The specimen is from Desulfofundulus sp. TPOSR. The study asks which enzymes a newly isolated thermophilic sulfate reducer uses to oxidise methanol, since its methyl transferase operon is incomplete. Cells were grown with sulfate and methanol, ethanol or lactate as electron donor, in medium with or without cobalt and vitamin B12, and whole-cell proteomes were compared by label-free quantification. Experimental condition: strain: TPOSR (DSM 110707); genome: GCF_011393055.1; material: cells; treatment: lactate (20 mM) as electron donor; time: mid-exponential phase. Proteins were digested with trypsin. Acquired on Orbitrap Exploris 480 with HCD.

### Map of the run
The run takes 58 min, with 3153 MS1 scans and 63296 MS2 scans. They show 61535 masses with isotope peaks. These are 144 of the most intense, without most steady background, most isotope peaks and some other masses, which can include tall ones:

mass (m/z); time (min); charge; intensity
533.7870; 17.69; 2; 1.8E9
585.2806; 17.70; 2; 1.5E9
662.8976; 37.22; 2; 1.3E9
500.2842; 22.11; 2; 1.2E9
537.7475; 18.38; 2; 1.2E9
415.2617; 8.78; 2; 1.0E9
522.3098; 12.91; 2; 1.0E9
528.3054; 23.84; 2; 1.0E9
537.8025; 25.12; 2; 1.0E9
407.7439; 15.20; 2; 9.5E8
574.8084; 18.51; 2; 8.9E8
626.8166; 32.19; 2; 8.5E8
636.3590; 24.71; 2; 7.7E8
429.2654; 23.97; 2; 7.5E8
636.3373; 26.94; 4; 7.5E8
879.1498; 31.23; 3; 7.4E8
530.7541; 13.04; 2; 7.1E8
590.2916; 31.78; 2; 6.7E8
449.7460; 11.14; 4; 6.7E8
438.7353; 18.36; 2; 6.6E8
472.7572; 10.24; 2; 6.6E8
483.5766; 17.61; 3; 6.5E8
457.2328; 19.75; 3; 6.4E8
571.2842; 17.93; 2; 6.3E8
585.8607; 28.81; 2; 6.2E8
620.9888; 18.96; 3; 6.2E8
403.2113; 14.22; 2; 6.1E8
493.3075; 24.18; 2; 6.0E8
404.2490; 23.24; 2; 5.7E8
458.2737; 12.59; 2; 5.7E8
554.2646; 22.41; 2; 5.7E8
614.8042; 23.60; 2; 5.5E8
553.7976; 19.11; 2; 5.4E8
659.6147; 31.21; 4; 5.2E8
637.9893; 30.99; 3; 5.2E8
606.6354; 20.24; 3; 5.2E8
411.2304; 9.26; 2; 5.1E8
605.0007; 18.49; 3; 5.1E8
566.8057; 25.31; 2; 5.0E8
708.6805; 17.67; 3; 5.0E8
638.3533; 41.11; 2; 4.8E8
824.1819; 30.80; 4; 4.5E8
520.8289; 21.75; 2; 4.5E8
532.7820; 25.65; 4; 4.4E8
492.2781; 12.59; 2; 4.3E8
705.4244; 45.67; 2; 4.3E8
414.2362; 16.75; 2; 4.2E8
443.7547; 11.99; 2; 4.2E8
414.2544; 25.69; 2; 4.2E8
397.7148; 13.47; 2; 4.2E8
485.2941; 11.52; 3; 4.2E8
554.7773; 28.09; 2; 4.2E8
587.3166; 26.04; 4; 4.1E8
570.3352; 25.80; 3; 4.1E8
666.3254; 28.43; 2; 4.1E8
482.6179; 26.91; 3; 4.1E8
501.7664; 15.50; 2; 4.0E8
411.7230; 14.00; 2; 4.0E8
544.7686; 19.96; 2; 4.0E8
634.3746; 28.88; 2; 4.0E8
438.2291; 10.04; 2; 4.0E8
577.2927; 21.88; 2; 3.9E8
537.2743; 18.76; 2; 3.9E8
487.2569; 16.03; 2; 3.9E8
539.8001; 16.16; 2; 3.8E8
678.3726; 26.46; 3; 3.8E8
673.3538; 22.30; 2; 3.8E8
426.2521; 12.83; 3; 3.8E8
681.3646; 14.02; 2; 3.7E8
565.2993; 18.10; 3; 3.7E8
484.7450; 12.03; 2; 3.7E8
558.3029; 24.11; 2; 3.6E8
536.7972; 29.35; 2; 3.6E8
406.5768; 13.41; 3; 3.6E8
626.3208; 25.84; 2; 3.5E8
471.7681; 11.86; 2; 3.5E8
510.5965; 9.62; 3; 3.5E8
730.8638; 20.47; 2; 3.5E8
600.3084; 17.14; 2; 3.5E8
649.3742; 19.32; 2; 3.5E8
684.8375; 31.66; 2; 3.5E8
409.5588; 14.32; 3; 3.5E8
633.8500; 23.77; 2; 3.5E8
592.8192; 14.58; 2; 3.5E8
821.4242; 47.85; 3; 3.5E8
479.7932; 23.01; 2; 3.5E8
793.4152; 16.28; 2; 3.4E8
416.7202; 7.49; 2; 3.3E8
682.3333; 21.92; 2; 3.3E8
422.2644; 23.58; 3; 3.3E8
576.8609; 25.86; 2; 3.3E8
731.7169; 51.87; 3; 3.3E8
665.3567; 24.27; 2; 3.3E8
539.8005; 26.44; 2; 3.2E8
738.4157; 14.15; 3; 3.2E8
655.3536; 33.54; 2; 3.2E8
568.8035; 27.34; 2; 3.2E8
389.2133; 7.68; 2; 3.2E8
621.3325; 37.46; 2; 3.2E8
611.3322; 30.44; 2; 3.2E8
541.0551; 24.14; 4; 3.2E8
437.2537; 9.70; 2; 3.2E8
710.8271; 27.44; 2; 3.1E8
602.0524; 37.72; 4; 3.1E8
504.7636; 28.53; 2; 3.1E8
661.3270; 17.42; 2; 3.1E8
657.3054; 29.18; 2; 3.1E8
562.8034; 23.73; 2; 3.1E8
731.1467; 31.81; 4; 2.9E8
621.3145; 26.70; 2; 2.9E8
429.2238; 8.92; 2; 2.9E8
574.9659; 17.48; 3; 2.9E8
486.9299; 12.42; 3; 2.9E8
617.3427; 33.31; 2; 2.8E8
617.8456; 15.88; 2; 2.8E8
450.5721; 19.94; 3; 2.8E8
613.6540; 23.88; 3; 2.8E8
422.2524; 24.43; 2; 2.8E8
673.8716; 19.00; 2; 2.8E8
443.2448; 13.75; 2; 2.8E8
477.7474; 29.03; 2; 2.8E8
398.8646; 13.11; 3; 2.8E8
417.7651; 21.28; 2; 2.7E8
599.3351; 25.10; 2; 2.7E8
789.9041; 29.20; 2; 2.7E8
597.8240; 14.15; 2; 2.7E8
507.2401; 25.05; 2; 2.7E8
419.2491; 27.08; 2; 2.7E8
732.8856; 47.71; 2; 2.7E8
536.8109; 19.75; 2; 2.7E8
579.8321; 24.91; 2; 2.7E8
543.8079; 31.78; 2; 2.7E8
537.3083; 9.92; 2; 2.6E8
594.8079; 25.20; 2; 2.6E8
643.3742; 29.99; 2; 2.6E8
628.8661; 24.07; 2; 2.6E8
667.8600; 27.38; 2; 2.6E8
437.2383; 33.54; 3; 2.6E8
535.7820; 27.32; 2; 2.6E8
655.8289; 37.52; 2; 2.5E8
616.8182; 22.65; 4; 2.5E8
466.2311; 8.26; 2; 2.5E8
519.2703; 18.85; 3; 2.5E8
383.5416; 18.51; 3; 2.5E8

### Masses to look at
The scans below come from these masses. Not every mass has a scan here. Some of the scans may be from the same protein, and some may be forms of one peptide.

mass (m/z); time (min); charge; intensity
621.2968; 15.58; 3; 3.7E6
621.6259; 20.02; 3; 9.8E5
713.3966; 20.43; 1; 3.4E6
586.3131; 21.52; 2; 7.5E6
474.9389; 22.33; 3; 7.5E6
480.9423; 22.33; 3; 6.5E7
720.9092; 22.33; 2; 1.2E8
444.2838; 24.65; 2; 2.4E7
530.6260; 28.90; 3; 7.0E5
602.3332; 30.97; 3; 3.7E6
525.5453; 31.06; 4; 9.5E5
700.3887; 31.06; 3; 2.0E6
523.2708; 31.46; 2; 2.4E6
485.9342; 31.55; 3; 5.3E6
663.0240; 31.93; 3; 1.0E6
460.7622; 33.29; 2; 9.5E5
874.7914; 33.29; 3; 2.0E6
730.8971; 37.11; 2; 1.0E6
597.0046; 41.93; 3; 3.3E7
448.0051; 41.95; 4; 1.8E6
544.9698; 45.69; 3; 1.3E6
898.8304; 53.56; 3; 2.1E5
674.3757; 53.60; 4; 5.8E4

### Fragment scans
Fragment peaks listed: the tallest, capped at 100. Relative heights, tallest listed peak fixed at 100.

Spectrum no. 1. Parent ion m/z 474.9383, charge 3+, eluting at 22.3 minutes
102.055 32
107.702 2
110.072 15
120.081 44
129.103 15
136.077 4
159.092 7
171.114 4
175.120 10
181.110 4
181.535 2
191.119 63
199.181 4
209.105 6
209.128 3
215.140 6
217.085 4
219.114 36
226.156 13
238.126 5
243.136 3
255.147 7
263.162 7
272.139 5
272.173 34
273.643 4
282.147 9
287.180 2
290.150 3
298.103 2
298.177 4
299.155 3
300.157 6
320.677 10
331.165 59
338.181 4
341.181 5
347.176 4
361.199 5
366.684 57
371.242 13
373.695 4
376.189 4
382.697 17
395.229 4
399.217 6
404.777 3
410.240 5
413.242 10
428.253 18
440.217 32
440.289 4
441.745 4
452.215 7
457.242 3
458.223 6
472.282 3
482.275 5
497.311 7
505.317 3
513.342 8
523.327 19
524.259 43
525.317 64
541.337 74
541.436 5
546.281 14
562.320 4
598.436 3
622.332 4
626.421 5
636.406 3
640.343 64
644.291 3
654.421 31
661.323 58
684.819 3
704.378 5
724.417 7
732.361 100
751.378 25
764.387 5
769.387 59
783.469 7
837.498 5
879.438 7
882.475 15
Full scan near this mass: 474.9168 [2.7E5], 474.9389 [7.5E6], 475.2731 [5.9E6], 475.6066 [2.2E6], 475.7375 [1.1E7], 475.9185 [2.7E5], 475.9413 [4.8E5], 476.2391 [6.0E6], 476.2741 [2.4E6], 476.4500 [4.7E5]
Fragment ions:
ion	m/z
y1	175.120
y2	272.173
y3	371.242
y5	525.317
y5^2	263.162
y6	640.343
y6^2	320.677
y7	769.387
y8	882.475
y8^2	441.745
b2	226.156
b4	428.253
b5	541.337
b6	654.421
b7	783.469
y2-NH3	255.147
y6-H2O	622.332
y7-H2O	751.378
y7-H2O^2	376.189
b2-NH3	209.128
b4-H2O	410.240
b5-H2O	523.327
b6-H2O	636.406
a5	513.342
int(PTT-H2O)	282.147
int(PTT)	300.157
int(PTTI)	413.242
immonium E	102.055
Hits: {"KPTTILEDAT(-18.01)VPR": 0.85}
Protein: Glycolate oxidase (SAMN02745219_02946, A0A1M6KQQ4, Desulfofundulus thermosubterraneus)

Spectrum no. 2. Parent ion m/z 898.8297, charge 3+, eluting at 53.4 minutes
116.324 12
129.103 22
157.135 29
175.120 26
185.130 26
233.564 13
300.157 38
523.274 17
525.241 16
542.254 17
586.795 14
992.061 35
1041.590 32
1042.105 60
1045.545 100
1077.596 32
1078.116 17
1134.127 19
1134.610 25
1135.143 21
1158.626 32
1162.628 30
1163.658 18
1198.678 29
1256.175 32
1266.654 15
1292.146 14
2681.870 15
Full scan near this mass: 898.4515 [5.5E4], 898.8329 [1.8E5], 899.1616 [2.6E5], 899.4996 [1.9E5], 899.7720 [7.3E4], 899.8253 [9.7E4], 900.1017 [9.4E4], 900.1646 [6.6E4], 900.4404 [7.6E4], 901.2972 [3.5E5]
Fragment ions:
ion	m/z
y1	175.120
y9	1045.545
y9^2	523.274
y10	1158.626
y18^2	992.061
y19^2	1041.590
y21^2	1134.127
b2	185.130
b3	300.157
b6	542.254
a2	157.135
Hits: {"LADAGNAVADIIGQKVIPATLEIMDR": 0.90}
Protein: Glycolate oxidase (SAMN02745219_02946, A0A1M6KQQ4, Desulfofundulus thermosubterraneus)

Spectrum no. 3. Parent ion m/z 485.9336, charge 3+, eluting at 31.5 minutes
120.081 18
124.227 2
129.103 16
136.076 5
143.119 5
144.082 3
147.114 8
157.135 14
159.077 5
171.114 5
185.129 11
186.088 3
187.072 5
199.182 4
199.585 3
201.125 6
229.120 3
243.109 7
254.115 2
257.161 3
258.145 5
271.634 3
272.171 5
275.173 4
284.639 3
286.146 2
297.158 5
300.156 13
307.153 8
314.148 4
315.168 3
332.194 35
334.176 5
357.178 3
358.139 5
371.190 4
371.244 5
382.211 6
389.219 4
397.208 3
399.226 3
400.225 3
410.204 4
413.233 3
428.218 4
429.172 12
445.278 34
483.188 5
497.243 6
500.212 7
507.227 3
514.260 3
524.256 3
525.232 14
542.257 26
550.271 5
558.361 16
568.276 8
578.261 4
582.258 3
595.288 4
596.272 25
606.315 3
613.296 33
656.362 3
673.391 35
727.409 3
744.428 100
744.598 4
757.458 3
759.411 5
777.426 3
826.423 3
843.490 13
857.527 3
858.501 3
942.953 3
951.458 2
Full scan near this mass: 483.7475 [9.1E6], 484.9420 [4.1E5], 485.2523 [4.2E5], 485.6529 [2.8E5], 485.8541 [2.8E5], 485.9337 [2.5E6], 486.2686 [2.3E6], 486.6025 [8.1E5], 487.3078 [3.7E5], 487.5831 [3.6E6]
Compared with scan 2, this peptide measures about 1238.69 Da lighter. Recurring here: scan 2's b2, b3 and b6.
Fragment ions:
ion	m/z
y1	147.114
y2	275.173
y3	332.194
y4	445.278
y5	558.361
y6	673.391
y7	744.428
y8	843.490
b2	185.129
b3	300.156
b4	371.190
b5	428.218
b6	542.257
b7	613.296
y1-H2O	129.103
y2-H2O	257.161
y2-NH3	258.145
y3-NH3	315.168
y6-NH3	656.362
y7-NH3	727.409
b5-H2O	410.204
b6-H2O	524.256
b6-NH3	525.232
b7-H2O	595.288
b7-NH3	596.272
a2	157.135
a6	514.260
int(AV-CO)	143.119
int(AD-CO)	159.077
int(AV)	171.114
int(NA)	186.088
int(AD)	187.072
int(DI-CO)	201.125
int(DI)	229.120
int(AGN)	243.109
int(AGNA)	314.148
int(AVAD)	357.178
int(DAGN)	358.139
int(VADI)	399.226
Hits: {"LADAGNAVADIIGQK": 0.99}
Protein: Glycolate oxidase (SAMN02745219_02946, A0A1M6KQQ4, Desulfofundulus thermosubterraneus)

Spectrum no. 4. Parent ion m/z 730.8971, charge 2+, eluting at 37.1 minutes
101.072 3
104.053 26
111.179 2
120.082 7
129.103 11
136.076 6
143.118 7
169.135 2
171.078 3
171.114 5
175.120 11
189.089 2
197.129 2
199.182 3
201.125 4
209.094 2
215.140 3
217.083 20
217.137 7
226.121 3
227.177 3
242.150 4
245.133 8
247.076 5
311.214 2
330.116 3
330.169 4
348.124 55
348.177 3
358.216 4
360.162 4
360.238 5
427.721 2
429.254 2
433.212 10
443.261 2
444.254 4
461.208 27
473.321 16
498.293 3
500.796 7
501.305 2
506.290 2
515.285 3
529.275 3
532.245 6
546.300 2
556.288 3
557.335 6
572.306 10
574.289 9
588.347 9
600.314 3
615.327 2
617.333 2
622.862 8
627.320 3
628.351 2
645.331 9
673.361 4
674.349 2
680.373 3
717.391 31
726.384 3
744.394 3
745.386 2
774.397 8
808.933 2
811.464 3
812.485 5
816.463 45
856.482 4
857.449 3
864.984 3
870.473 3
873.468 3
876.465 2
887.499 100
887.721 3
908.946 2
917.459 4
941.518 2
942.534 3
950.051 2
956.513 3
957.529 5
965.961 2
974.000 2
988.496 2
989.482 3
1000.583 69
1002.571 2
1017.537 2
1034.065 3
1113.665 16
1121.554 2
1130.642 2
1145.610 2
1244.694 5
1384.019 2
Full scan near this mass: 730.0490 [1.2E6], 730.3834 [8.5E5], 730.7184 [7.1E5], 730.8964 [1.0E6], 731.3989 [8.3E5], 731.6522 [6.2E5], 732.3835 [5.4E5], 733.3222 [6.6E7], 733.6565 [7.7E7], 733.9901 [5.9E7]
Fragment ions:
ion	m/z
y1	175.120
y3	360.238
y4	473.321
y5	588.347
y6	717.391
y7	816.463
y8	887.499
y8^2	444.254
y9	1000.583
y9^2	500.796
y10	1113.665
y10^2	557.335
y11	1244.694
y11^2	622.862
y12^2	680.373
b2	217.083
b3	348.124
b4	461.208
b5	574.289
b6	645.331
b7	744.394
y8-NH3	870.473
b3-H2O	330.116
b5-H2O	556.288
b6-H2O	627.320
b7-H2O	726.384
a2	189.089
a4	433.212
a5	546.300
a6	617.333
int(AV-CO)	143.118
int(AV)	171.114
int(LL-CO)	199.182
int(ML-CO)	217.137
int(LL)	227.177
int(ML)	245.133
int(DM)	247.076
int(MLL)	358.216
int(DML)	360.162
int(MLLA)	429.254
immonium M	104.053
Hits: {"TDMLLAVEDIGKR": 0.99}
Protein: Glycolate oxidase (SAMN02745219_02946, A0A1M6KQQ4, Desulfofundulus thermosubterraneus)

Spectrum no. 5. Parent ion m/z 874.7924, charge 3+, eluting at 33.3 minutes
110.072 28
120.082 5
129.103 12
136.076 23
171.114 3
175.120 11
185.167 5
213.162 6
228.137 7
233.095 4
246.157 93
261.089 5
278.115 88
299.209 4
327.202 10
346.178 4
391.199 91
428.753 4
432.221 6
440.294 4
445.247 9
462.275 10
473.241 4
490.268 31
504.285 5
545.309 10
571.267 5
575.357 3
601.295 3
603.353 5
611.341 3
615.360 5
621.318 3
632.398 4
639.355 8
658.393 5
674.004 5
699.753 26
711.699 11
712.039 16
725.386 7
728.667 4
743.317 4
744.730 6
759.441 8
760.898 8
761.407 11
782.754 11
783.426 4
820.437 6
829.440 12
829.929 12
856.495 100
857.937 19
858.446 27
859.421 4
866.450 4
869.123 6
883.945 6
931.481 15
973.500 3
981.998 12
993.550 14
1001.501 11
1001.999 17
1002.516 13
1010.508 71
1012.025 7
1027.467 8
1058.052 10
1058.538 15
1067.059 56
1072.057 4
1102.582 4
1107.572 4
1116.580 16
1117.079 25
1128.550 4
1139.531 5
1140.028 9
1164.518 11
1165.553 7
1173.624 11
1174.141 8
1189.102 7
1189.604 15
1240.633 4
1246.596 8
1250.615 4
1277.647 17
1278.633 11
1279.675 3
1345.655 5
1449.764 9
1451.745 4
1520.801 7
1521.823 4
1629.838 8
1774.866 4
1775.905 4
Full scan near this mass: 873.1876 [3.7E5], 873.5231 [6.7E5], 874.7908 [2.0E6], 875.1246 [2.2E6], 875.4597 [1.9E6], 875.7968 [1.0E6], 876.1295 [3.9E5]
Fragment ions:
ion	m/z
y1	175.120
y2	246.157
y4	432.221
y5	545.309
y6	658.393
y7	759.441
y8	856.495
y8^2	428.753
y9	993.550
y12^2	639.355
y14	1449.764
y14^2	725.386
y15	1520.801
y15^2	760.898
y16^2	829.440
y17^2	857.937
y18^2	931.481
y19^2	981.998
y20^2	1010.508
y21^2	1067.059
y22^2	1116.580
y22^3	744.730
b2	278.115
b3	391.199
b4	490.268
b5	603.353
b7	761.407
b10	1102.582
b11	1173.624
b13	1345.655
b16	1629.838
b17^2	883.945
b23^2	1189.102
y16-H2O^2	820.437
y19-NH3^2	973.500
y20-H2O^2	1001.501
y20-NH3^2	1001.999
y21-H2O^2	1058.052
y21-NH3^2	1058.538
y22-H2O^2	1107.572
b2-NH3	261.089
b4-NH3	473.241
a4	462.275
a5	575.357
parent-NH3^3	869.123
int(IG)	171.114
int(LV-CO)	185.167
int(LV)	213.162
int(NL)	228.137
int(NLV)	327.202
int(PTILAD)	611.341
immonium H	110.072
immonium F	120.082
immonium Y	136.076
y17^2 13C	858.446
y22^2 13C	1117.079
b23^2 13C	1189.604
Hits: {"YNLVIGTFGHAGDGNLHPTILADAR": 0.99}
Protein: Glycolate oxidase (SAMN02745219_02946, A0A1M6KQQ4, Desulfofundulus thermosubterraneus)

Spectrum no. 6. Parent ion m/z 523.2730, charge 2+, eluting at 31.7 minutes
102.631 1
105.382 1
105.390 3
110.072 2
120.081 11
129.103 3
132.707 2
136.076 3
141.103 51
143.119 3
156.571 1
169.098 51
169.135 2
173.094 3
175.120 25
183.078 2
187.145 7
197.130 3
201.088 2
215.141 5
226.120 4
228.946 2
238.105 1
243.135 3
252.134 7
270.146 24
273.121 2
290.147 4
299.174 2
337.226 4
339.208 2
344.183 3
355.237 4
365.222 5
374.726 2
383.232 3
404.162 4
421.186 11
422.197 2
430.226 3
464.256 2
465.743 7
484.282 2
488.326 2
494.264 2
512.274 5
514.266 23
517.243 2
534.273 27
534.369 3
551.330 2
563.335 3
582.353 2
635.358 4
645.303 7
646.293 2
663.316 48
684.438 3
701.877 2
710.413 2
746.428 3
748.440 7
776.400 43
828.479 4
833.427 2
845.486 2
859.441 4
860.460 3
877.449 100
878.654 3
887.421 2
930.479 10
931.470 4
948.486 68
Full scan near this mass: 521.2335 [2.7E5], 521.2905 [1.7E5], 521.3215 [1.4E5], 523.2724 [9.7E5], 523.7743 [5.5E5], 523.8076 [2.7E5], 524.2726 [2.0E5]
Fragment ions:
ion	m/z
y1	175.120
y2	290.147
y3	421.186
y4	534.273
y5	663.316
y6	776.400
y7	877.449
y8	948.486
b2	169.098
b3	270.146
b4	383.232
b5	512.274
y2-NH3	273.121
y3-NH3	404.162
y4-NH3	517.243
y5-H2O	645.303
y5-NH3	646.293
y7-H2O	859.441
y7-H2O^2	430.226
y8-H2O	930.479
y8-H2O^2	465.743
b3-H2O	252.134
b4-H2O	365.222
b5-H2O	494.264
a2	141.103
a4	355.237
a5	484.282
parent-H2O^2	514.266
int(AT)	173.094
int(TL-CO)	187.145
int(TL-H2O)	197.130
int(TL)	215.141
int(LE)	243.135
int(TLE)	344.183
Hits: {"PATLEIMDR": 0.99}
Protein: Glycolate oxidase (SAMN02745219_02946, A0A1M6KQQ4, Desulfofundulus thermosubterraneus)

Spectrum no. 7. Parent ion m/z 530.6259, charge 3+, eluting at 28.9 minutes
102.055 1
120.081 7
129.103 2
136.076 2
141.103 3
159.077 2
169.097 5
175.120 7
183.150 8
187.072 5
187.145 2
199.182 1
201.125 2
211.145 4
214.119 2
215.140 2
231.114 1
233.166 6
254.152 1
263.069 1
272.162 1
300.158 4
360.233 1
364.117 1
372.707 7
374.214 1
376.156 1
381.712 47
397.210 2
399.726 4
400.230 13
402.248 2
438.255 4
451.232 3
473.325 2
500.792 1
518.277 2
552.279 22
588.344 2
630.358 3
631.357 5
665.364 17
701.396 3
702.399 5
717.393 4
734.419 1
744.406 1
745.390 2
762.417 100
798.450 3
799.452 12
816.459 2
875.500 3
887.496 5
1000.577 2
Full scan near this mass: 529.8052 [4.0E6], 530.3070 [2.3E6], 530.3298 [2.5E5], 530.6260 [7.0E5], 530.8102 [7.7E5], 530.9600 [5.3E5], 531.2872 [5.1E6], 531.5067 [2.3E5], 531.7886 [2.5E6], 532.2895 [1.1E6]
Against scan 4, the neutral mass is about 129.08 Da heavier. The peaks in common include that scan's y3, y4, y5, y6, y7, y8, y9 and y9^2.
Fragment ions:
ion	m/z
y1	175.120
y3	360.233
y4	473.325
y5	588.344
y6	717.393
y7	816.459
y8	887.496
y9	1000.577
y9^2	500.792
b2	215.140
y7-H2O	798.450
y7-H2O^2	399.726
a2	187.145
immonium E	102.055
Hits: {"ITDM(+15.99)LLAVEDIGKR": 0.90}
Protein: Glycolate oxidase (SAMN02745219_02946, A0A1M6KQQ4, Desulfofundulus thermosubterraneus)
Probably mixed in: ADIPLTFER, 2+, precursor 531.29. Ions: b2 187.072, b3 300.158, b4 397.210, y3 451.232, y4 552.279, y5 665.364, y6 762.417, y7 875.500

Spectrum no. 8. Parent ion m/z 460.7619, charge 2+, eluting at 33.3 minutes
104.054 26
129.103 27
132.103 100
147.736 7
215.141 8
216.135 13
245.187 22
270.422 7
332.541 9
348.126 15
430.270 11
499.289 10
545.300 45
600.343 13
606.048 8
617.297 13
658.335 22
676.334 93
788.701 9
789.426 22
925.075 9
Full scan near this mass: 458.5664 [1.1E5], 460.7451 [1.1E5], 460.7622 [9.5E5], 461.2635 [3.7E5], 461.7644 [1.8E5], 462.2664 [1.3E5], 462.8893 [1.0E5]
Fragment ions:
ion	m/z
y1	132.103
y2	245.187
b2	216.135
b4	430.270
b5	545.300
b6	676.334
b7	789.426
b6-H2O	658.335
int(IT)	215.141
int(TDM)	348.126
immonium M	104.054
Hits: {"SKITDMLL": 0.99}
Protein: Glycolate oxidase (SAMN02745219_02946, A0A1M6KQQ4, Desulfofundulus thermosubterraneus)

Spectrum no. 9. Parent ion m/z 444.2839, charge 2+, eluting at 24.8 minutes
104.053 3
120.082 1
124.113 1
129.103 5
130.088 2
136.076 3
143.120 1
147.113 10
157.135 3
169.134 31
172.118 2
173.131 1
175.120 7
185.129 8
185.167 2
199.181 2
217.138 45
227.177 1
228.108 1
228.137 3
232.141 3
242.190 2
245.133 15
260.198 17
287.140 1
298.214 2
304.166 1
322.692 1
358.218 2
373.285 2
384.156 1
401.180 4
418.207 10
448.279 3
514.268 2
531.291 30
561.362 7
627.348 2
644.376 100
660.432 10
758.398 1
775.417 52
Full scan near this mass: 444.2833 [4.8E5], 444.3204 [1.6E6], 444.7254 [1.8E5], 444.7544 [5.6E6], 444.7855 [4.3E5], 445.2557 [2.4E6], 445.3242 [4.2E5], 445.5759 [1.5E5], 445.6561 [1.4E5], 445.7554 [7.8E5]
Fragment ions:
ion	m/z
y1	147.113
y2	260.198
y4	448.279
y5	561.362
y6	660.432
b3	228.137
y1-H2O	129.103
y1-NH3	130.088
Hits: {"GGIVLSTLK": 0.90}
Protein: Glycolate oxidase (SAMN02745219_02946, A0A1M6KQQ4, Desulfofundulus thermosubterraneus)

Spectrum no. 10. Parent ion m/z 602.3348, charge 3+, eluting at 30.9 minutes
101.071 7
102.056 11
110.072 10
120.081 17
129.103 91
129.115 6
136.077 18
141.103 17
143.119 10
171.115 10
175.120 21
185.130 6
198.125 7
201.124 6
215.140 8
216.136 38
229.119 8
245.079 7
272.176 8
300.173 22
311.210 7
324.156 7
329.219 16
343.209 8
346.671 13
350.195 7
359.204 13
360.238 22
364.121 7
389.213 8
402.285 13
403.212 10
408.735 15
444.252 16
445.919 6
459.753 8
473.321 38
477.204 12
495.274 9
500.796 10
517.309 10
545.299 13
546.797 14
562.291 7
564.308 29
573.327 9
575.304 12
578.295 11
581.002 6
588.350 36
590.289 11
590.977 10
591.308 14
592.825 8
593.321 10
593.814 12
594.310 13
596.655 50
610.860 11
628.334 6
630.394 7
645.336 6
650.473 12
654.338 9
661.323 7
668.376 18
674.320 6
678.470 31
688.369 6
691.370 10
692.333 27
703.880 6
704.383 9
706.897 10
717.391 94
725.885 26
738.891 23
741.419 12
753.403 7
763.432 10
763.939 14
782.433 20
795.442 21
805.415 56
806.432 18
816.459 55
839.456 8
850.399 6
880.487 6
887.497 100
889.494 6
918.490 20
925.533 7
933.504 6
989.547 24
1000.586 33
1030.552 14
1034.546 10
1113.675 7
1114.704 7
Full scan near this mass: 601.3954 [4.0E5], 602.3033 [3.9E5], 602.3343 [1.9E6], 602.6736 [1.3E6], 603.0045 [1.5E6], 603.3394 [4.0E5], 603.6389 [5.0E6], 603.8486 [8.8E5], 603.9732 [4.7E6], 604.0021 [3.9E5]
Against scan 7, this peptide measures about 215.13 Da heavier. The peaks in common include scan 7's y3, y4, y5, y6, y7, y8, y9 and y9^2.
Fragment ions:
ion	m/z
y1	175.120
y3	360.238
y4	473.321
y5	588.350
y6	717.391
y6^2	359.204
y7	816.459
y7^2	408.735
y8	887.497
y8^2	444.252
y9	1000.586
y9^2	500.796
y10	1113.675
y12^2	688.369
y13^2	738.891
y14^2	795.442
y15^3	573.327
b2	216.136
b3	329.219
b5	545.299
b6	692.333
b6^2	346.671
b7	805.415
b7^2	403.212
b8	918.490
b8^2	459.753
b9	989.547
b9^2	495.274
y3-NH3	343.209
y6-H2O^2	350.195
y13-CH4SO^2	706.897
b2-H2O	198.125
b3-H2O	311.210
b6-CH4SO	628.334
b6-H2O	674.320
b7-CH4SO	741.419
parent-CH4SO^3	581.002
parent-NH3^3	596.655
int(AV-CO)	143.119
int(AV)	171.115
int(LA)	185.130
int(VE-CO)	201.124
int(IT)	215.140
int(VE)	229.119
int(ED)	245.079
int(TDM(+15.99))	364.121
int(ITDM(+15.99))	477.204
immonium E	102.056
immonium R	129.115
Hits: {"SKITDM(+15.99)LLAVEDIGKR": 0.99}
Protein: Glycolate oxidase (SAMN02745219_02946, A0A1M6KQQ4, Desulfofundulus thermosubterraneus)
Probably mixed in: VVRPIIPPELLNSTTR, 3+, precursor 602.36. Ions: y5 578.295, b6 678.470, y8 933.504, y9 1030.552, b10 1114.704

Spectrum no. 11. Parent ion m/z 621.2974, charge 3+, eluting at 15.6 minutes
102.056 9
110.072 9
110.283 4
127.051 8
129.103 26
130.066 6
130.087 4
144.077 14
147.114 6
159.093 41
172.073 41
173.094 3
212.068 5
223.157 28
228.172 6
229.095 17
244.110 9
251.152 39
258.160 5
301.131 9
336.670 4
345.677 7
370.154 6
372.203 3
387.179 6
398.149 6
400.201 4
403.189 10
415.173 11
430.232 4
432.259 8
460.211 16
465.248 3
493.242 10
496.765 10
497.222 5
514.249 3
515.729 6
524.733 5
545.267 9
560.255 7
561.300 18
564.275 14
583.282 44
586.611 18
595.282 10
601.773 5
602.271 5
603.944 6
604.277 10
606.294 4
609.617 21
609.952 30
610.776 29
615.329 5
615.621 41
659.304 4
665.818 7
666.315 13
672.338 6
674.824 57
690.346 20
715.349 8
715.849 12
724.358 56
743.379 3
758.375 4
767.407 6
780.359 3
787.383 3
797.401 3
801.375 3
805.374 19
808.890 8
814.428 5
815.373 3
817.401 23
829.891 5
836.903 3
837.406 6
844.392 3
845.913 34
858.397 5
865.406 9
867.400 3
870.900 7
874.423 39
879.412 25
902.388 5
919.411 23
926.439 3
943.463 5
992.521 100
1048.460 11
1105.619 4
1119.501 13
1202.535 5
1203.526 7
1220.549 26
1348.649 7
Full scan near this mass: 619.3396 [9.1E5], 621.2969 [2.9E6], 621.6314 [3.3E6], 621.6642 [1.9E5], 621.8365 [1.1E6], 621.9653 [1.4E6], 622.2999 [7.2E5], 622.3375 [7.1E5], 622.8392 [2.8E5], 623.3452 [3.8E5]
Fragment ions:
ion	m/z
y1	147.114
y3	432.259
y4	561.300
y5	690.346
y5^2	345.677
y6	805.374
y6^2	403.189
y7	919.411
y7^2	460.211
y8	1048.460
y8^2	524.733
y9	1119.501
y9^2	560.255
y10	1220.549
y10^2	610.776
y11	1348.649
y11^2	674.824
y12^2	724.358
y13^2	817.401
y13^3	545.267
y14^2	845.913
y14^3	564.275
y15^2	874.423
y15^3	583.282
b2	172.073
b3	229.095
b4	415.173
b5	514.249
b7	743.379
b7^2	372.203
b8	814.428
b9	943.463
b15^2	858.397
y1-H2O	129.103
y1-NH3	130.087
y2-NH3^2	130.066
y5-H2O	672.338
y5-H2O^2	336.670
y7-NH3	902.388
y8-H2O^2	515.729
y10-H2O	1202.535
y10-NH3	1203.526
y10-H2O^2	601.773
y10-NH3^2	602.271
y11-H2O^2	665.818
y11-NH3^2	666.315
y12-H2O^2	715.349
y12-NH3^2	715.849
y13-NH3^2	808.890
y14-H2O^2	836.903
y14-NH3^2	837.406
y15-H2O^2	865.406
b3-NH3	212.068
b4-NH3	398.149
b5-NH3	497.222
b8-NH3	797.401
b9-NH3	926.439
a2	144.077
a4	387.179
parent-NH3^3	615.621
int(TA)	173.094
int(VK)	228.172
int(GW)	244.110
int(GGW)	301.131
int(GGWV)	400.201
int(KTAE)	430.232
immonium E	102.056
immonium W	159.093
Hits: {"NGGWVKTAENDEEREK": 0.99}
Protein: Glycolate oxidase (SAMN02745219_02946, A0A1M6KQQ4, Desulfofundulus thermosubterraneus)

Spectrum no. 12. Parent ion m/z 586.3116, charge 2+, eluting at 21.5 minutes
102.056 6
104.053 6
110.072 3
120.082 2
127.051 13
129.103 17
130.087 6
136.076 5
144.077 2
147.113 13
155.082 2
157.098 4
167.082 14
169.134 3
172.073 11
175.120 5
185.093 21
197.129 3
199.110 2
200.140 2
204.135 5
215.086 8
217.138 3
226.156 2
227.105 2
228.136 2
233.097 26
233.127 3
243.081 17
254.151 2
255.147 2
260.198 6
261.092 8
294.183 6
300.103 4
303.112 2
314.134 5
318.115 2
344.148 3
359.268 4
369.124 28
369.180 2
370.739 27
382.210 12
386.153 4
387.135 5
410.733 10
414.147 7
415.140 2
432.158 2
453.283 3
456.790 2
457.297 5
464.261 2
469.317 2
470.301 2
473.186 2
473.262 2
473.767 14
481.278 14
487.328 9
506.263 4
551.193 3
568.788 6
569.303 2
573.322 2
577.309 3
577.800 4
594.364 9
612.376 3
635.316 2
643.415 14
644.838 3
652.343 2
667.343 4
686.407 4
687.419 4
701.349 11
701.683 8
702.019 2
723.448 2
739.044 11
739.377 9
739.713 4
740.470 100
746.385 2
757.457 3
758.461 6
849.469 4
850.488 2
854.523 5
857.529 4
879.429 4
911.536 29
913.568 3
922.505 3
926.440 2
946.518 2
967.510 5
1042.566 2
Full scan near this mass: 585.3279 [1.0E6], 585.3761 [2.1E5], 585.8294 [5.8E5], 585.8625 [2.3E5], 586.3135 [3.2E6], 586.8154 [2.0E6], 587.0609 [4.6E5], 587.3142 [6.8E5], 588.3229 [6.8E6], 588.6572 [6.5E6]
Fragment ions:
ion	m/z
y1	147.113
y2	260.198
y3	359.268
y4	487.328
y6	643.415
y7	740.470
y7^2	370.739
y9	911.536
b2	261.092
b3	318.115
b4	432.158
y1-H2O	129.103
y1-NH3	130.087
y4-H2O	469.317
y4-NH3	470.301
y7-NH3	723.448
b2-H2O	243.081
b3-H2O	300.103
b4-H2O	414.147
a1	102.056
a2	233.097
parent-H2O^2	577.309
parent-NH3^2	577.800
int(GN-CO)	144.077
int(PG)	155.082
int(GV)	157.098
int(GN)	172.073
int(VQ-CO)	200.140
int(VQ)	228.136
int(PGV)	254.151
int(MGN)	303.112
int(PGVQ)	382.210
int(PGVQV)	481.278
int(PGVQVL)	594.364
immonium M	104.053
Hits: {"EMGNPGVQVLK": 0.99}
Protein: Glycolate oxidase (SAMN02745219_02946, A0A1M6KQQ4, Desulfofundulus thermosubterraneus)

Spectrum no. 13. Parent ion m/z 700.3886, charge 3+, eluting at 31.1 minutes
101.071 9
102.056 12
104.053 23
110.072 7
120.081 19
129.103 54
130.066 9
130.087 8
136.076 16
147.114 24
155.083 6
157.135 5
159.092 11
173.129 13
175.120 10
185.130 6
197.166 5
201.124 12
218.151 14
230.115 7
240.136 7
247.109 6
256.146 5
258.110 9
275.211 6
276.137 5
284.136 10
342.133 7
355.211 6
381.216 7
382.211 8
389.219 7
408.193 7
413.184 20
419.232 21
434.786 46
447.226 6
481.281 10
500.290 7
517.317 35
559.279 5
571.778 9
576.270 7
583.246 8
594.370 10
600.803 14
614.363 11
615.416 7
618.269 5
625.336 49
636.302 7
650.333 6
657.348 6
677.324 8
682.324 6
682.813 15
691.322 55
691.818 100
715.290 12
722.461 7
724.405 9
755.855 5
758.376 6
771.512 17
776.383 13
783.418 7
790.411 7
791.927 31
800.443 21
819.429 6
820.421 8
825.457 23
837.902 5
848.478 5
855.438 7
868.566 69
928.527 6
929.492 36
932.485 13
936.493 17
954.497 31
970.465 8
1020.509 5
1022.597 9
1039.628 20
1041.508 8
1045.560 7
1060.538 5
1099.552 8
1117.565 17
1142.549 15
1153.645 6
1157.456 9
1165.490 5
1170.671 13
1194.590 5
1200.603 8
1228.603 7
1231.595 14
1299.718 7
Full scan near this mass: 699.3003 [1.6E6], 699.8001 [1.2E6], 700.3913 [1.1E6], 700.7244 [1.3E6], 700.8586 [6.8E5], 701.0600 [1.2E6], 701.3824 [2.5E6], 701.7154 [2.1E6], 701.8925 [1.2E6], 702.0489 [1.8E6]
Fragment ions:
ion	m/z
y1	147.114
y2	275.211
y5	615.416
y7	771.512
y8	868.566
y8^2	434.786
y10	1039.628
y11	1170.671
y12	1299.718
y14^2	791.927
y15^2	848.478
b4	517.317
b5	614.363
b6	800.443
b7	929.492
b8	1060.538
b9	1117.565
b9^2	559.279
b10	1231.595
y1-H2O	129.103
y1-NH3	130.087
y10-NH3	1022.597
y11-NH3	1153.645
b2-NH3	240.136
b2-H2O^2	120.081
b4-NH3	500.290
b6-NH3	783.418
b9-H2O	1099.552
int(PGVQ)	382.211
int(QFL)	389.219
int(PWE)	413.184
int(PGVQV)	481.281
int(PWEMGN)	715.290
immonium Q	101.071
immonium E	102.056
immonium M	104.053
immonium W	159.092
Hits: {"KQFLPWEMGNPGVQVLKK": 0.99}
Protein: Glycolate oxidase (SAMN02745219_02946, A0A1M6KQQ4, Desulfofundulus thermosubterraneus)

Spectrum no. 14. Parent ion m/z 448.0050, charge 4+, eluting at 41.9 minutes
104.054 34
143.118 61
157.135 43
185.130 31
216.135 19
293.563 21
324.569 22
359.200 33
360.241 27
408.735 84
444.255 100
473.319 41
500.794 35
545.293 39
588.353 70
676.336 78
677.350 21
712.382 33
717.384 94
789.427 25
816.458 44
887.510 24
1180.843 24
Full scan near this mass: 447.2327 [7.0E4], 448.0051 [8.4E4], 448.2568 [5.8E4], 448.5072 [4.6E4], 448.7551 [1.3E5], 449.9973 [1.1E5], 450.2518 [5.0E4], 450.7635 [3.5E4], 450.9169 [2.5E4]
Relative to scan 10, this peptide measures about 15.99 Da lighter. The peaks in common include that scan's y5, y6, y6^2, y7, y7^2, y8, y8^2 and y9^2. Shifted by that mass: scan 10's b6 to 676.336, b7 to 789.427.
Fragment ions:
ion	m/z
y3	360.241
y4	473.319
y5	588.353
y6	717.384
y6^2	359.200
y7	816.458
y7^2	408.735
y8	887.510
y8^2	444.255
y9^2	500.794
b2	216.135
b5	545.293
b6	676.336
b7	789.427
int(LA-CO)	157.135
int(LA)	185.130
immonium M	104.054
Hits: {"SKITDMLLAVEDIGKR": 0.99}
Protein: Glycolate oxidase (SAMN02745219_02946, A0A1M6KQQ4, Desulfofundulus thermosubterraneus)

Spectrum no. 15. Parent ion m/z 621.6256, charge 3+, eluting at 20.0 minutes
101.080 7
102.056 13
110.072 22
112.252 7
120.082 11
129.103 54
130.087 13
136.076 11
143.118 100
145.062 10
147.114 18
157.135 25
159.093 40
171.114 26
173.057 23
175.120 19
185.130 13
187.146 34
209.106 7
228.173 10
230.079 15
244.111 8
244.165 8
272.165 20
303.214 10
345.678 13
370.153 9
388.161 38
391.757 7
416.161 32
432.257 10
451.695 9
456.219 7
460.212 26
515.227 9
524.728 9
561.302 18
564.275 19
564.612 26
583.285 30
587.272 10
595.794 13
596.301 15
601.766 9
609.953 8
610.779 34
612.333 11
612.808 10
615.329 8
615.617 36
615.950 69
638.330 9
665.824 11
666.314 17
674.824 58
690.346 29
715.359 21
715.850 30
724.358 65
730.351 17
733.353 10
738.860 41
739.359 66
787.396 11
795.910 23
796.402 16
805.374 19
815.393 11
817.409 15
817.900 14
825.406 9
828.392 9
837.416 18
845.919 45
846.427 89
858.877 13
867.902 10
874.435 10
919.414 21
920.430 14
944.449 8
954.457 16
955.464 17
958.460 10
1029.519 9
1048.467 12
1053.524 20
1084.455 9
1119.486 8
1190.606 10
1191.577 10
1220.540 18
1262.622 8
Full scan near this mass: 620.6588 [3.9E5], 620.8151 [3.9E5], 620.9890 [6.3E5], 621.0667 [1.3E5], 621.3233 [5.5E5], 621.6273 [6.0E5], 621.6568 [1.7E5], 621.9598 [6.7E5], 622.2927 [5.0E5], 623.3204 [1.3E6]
Against scan 11, this peptide measures about 0.98 Da heavier. Recurring here: that scan's y10^2, y11^2, y12^2, y13^2, y14^2, y14^3, y15^2 and y15^3. Moved by the same mass: scan 11's b2 to 173.057, b3 to 230.079, b4 to 416.161, b5 to 515.227, b9 to 944.449.
Fragment ions:
ion	m/z
y1	147.114
y3	432.257
y4	561.302
y5	690.346
y5^2	345.678
y6	805.374
y7	919.414
y7^2	460.212
y8	1048.467
y8^2	524.728
y9	1119.486
y10	1220.540
y10^2	610.779
y11^2	674.824
y12^2	724.358
y13^2	817.409
y14^2	845.919
y14^3	564.275
y15^2	874.435
y15^3	583.285
b2	173.057
b3	230.079
b4	416.161
b5	515.227
b8	815.393
b9	944.449
b11^2	587.272
b15^2	858.877
y1-H2O	129.103
y1-NH3	130.087
y7-NH3^2	451.695
y10-H2O^2	601.766
y11-H2O^2	665.824
y11-NH3^2	666.314
y12-H2O^2	715.359
y12-NH3^2	715.850
a2	145.062
parent-H2O^3	615.617
parent-NH3^3	615.950
int(VK)	228.173
int(GW)	244.111
immonium E	102.056
immonium W	159.093
y14^3 13C	564.612
y14^2 13C	846.427
Hits: {"N(+0.98)GGWVKTAENDEEREK": 0.98}
Protein: Glycolate oxidase (SAMN02745219_02946, A0A1M6KQQ4, Desulfofundulus thermosubterraneus)

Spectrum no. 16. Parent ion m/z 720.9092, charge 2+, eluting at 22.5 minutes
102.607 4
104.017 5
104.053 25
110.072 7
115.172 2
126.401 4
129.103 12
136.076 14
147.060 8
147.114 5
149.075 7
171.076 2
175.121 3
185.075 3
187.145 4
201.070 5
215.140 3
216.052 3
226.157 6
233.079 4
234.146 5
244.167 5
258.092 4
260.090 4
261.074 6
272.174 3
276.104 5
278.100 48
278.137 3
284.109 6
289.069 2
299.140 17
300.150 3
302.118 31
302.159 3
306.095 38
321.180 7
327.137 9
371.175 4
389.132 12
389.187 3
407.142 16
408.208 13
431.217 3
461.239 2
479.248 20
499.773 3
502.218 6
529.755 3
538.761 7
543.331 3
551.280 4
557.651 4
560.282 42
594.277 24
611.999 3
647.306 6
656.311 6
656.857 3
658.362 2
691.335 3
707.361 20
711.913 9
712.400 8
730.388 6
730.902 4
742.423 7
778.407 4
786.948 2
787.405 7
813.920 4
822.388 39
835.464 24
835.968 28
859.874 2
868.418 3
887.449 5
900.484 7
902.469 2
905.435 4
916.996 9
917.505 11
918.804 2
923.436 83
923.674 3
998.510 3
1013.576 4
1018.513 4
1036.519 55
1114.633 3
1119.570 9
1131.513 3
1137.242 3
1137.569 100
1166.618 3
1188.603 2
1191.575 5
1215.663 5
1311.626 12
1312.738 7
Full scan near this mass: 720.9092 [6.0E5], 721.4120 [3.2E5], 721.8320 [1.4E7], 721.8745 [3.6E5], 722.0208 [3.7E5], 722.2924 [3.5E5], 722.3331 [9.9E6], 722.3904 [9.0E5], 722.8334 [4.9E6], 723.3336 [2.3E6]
Relative to scan 1, this peptide measures about 18.01 Da heavier. Recurring here: that scan's b2, y1 and y2. Shifted by that mass: that scan's y5 to 543.331, y6 to 658.362, y7 to 787.405, y8 to 900.484.
Fragment ions:
ion	m/z
y1	175.121
y2	272.174
y5	543.331
y6	658.362
y7	787.405
y8	900.484
y9	1013.576
y10	1114.633
y11	1215.663
y12	1312.738
y12^2	656.857
b2	226.157
parent-H2O^2	711.913
parent-NH3^2	712.400
Hits: {"KPTTILEDATVPR": 0.90}
Protein: Glycolate oxidase (SAMN02745219_02946, A0A1M6KQQ4, Desulfofundulus thermosubterraneus)

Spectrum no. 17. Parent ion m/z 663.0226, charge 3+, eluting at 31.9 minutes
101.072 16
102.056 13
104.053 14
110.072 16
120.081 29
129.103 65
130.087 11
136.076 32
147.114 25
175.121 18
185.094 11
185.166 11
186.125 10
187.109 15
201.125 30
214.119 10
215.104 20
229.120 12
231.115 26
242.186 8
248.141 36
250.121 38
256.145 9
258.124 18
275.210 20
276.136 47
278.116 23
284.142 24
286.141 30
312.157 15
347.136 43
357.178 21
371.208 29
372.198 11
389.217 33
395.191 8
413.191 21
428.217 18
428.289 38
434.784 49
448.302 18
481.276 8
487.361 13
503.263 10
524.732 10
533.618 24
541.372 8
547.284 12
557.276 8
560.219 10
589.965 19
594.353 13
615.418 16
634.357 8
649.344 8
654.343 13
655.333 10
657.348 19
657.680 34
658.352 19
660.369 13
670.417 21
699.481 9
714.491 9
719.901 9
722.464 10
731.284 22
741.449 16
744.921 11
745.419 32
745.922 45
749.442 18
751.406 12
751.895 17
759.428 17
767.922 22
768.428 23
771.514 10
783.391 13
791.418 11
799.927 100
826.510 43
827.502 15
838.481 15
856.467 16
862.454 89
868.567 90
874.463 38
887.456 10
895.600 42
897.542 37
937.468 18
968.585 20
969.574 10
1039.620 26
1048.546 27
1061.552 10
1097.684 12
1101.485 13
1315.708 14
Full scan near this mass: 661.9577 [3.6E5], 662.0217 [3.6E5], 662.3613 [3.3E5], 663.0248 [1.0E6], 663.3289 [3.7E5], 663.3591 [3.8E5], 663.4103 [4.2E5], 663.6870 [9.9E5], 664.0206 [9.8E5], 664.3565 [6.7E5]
Against scan 13, this peptide measures about 112.10 Da lighter. Recurring here: that scan's y1, y2, y5, y7, y8, y8^2 and y10.
Fragment ions:
ion	m/z
y1	147.114
y2	275.210
y4	487.361
y5	615.418
y6	714.491
y7	771.514
y8	868.567
y8^2	434.784
y10	1039.620
y12	1315.708
y12^2	658.352
y13^2	751.406
y14^2	799.927
y14^3	533.618
y15^2	856.467
b2	276.136
b3	389.217
y1-H2O	129.103
y1-NH3	130.087
y12-H2O^2	649.344
y14-CH4SO^2	767.922
y14-NH3^2	791.418
b2-H2O	258.124
b3-H2O	371.208
b3-NH3	372.198
b5-H2O	654.343
b5-NH3	655.333
b6-H2O	783.391
b9-H2O	1101.485
a1	101.072
a2	248.141
parent-NH3^3	657.348
int(PGVQV)	481.276
int(PWEM(+15.99))	560.219
int(PWEM(+15.99)GN)	731.284
immonium E	102.056
immonium M	104.053
immonium F	120.081
parent-NH3^3 13C	657.680
y14-CH4SO^2 13C	768.428
Hits: {"QFLPWEM(+15.99)GNPGVQVLKK": 0.99}
Protein: Glycolate oxidase (SAMN02745219_02946, A0A1M6KQQ4, Desulfofundulus thermosubterraneus)

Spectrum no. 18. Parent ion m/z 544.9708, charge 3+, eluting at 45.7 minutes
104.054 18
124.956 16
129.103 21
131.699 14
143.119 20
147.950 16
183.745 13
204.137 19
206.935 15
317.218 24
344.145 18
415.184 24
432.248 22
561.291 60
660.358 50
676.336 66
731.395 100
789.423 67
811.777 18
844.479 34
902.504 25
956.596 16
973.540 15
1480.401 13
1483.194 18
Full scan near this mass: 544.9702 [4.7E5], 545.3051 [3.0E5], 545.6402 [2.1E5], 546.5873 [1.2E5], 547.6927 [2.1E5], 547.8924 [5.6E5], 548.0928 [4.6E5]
Compared with scan 14, this peptide measures about 156.10 Da lighter. Shared peaks include that scan's b6 and b7. Shifted by that mass: scan 14's y3 to 204.137 (y2 here), y4 to 317.218 (y3 here), y5 to 432.248 (y4 here), y6 to 561.291 (y5 here), y7 to 660.358 (y6 here).
Fragment ions:
ion	m/z
y2	204.137
y3	317.218
y4	432.248
y5	561.291
y6	660.358
y7	731.395
y8	844.479
b6	676.336
b7	789.423
b8	902.504
b9	973.540
y1-H2O	129.103
int(VED)	344.145
int(AVED)	415.184
immonium M	104.054
Hits: {"SKITDMLLAVEDIGK": 0.99}
Protein: Glycolate oxidase (SAMN02745219_02946, A0A1M6KQQ4, Desulfofundulus thermosubterraneus)

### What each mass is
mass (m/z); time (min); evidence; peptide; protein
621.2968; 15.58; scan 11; NGGWVKTAENDEEREK; Glycolate oxidase (A0A1M6KQQ4)
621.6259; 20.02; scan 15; N(+0.98)GGWVKTAENDEEREK; Glycolate oxidase (A0A1M6KQQ4)
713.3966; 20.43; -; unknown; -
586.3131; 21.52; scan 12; EMGNPGVQVLK; Glycolate oxidase (A0A1M6KQQ4)
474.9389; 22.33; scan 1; KPTTILEDAT(-18.01)VPR; Glycolate oxidase (A0A1M6KQQ4)
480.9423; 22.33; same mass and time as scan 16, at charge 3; KPTTILEDATVPR; Glycolate oxidase (A0A1M6KQQ4)
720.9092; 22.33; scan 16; KPTTILEDATVPR; Glycolate oxidase (A0A1M6KQQ4)
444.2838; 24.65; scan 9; GGIVLSTLK; Glycolate oxidase (A0A1M6KQQ4)
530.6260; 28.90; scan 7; ITDM(+15.99)LLAVEDIGKR; Glycolate oxidase (A0A1M6KQQ4)
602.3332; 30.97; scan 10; SKITDM(+15.99)LLAVEDIGKR; Glycolate oxidase (A0A1M6KQQ4)
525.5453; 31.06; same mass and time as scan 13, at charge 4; KQFLPWEMGNPGVQVLKK; Glycolate oxidase (A0A1M6KQQ4)
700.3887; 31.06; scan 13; KQFLPWEMGNPGVQVLKK; Glycolate oxidase (A0A1M6KQQ4)
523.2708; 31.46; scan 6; PATLEIMDR; Glycolate oxidase (A0A1M6KQQ4)
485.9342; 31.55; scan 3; LADAGNAVADIIGQK; Glycolate oxidase (A0A1M6KQQ4)
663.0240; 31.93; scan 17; QFLPWEM(+15.99)GNPGVQVLKK; Glycolate oxidase (A0A1M6KQQ4)
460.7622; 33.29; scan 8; SKITDMLL; Glycolate oxidase (A0A1M6KQQ4)
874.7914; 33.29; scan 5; YNLVIGTFGHAGDGNLHPTILADAR; Glycolate oxidase (A0A1M6KQQ4)
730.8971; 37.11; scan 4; TDMLLAVEDIGKR; Glycolate oxidase (A0A1M6KQQ4)
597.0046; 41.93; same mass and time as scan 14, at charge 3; SKITDMLLAVEDIGKR; Glycolate oxidase (A0A1M6KQQ4)
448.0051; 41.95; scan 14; SKITDMLLAVEDIGKR; Glycolate oxidase (A0A1M6KQQ4)
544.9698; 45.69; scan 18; SKITDMLLAVEDIGK; Glycolate oxidase (A0A1M6KQQ4)
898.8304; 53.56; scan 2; LADAGNAVADIIGQKVIPATLEIMDR; Glycolate oxidase (A0A1M6KQQ4)
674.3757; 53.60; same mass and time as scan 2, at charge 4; LADAGNAVADIIGQKVIPATLEIMDR; Glycolate oxidase (A0A1M6KQQ4)

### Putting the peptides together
- Scans 1, 2, 3, 4, 5, 6, 7, 8, 9, 10, 11, 12, 13, 14, 15, 16, 17 and 18: 15 peptides of Glycolate oxidase (SAMN02745219_02946, A0A1M6KQQ4, Desulfofundulus thermosubterraneus). These scans cover residues 86-94, 231-256, 303-318, 334-387 and 424-441 of its 461 residues.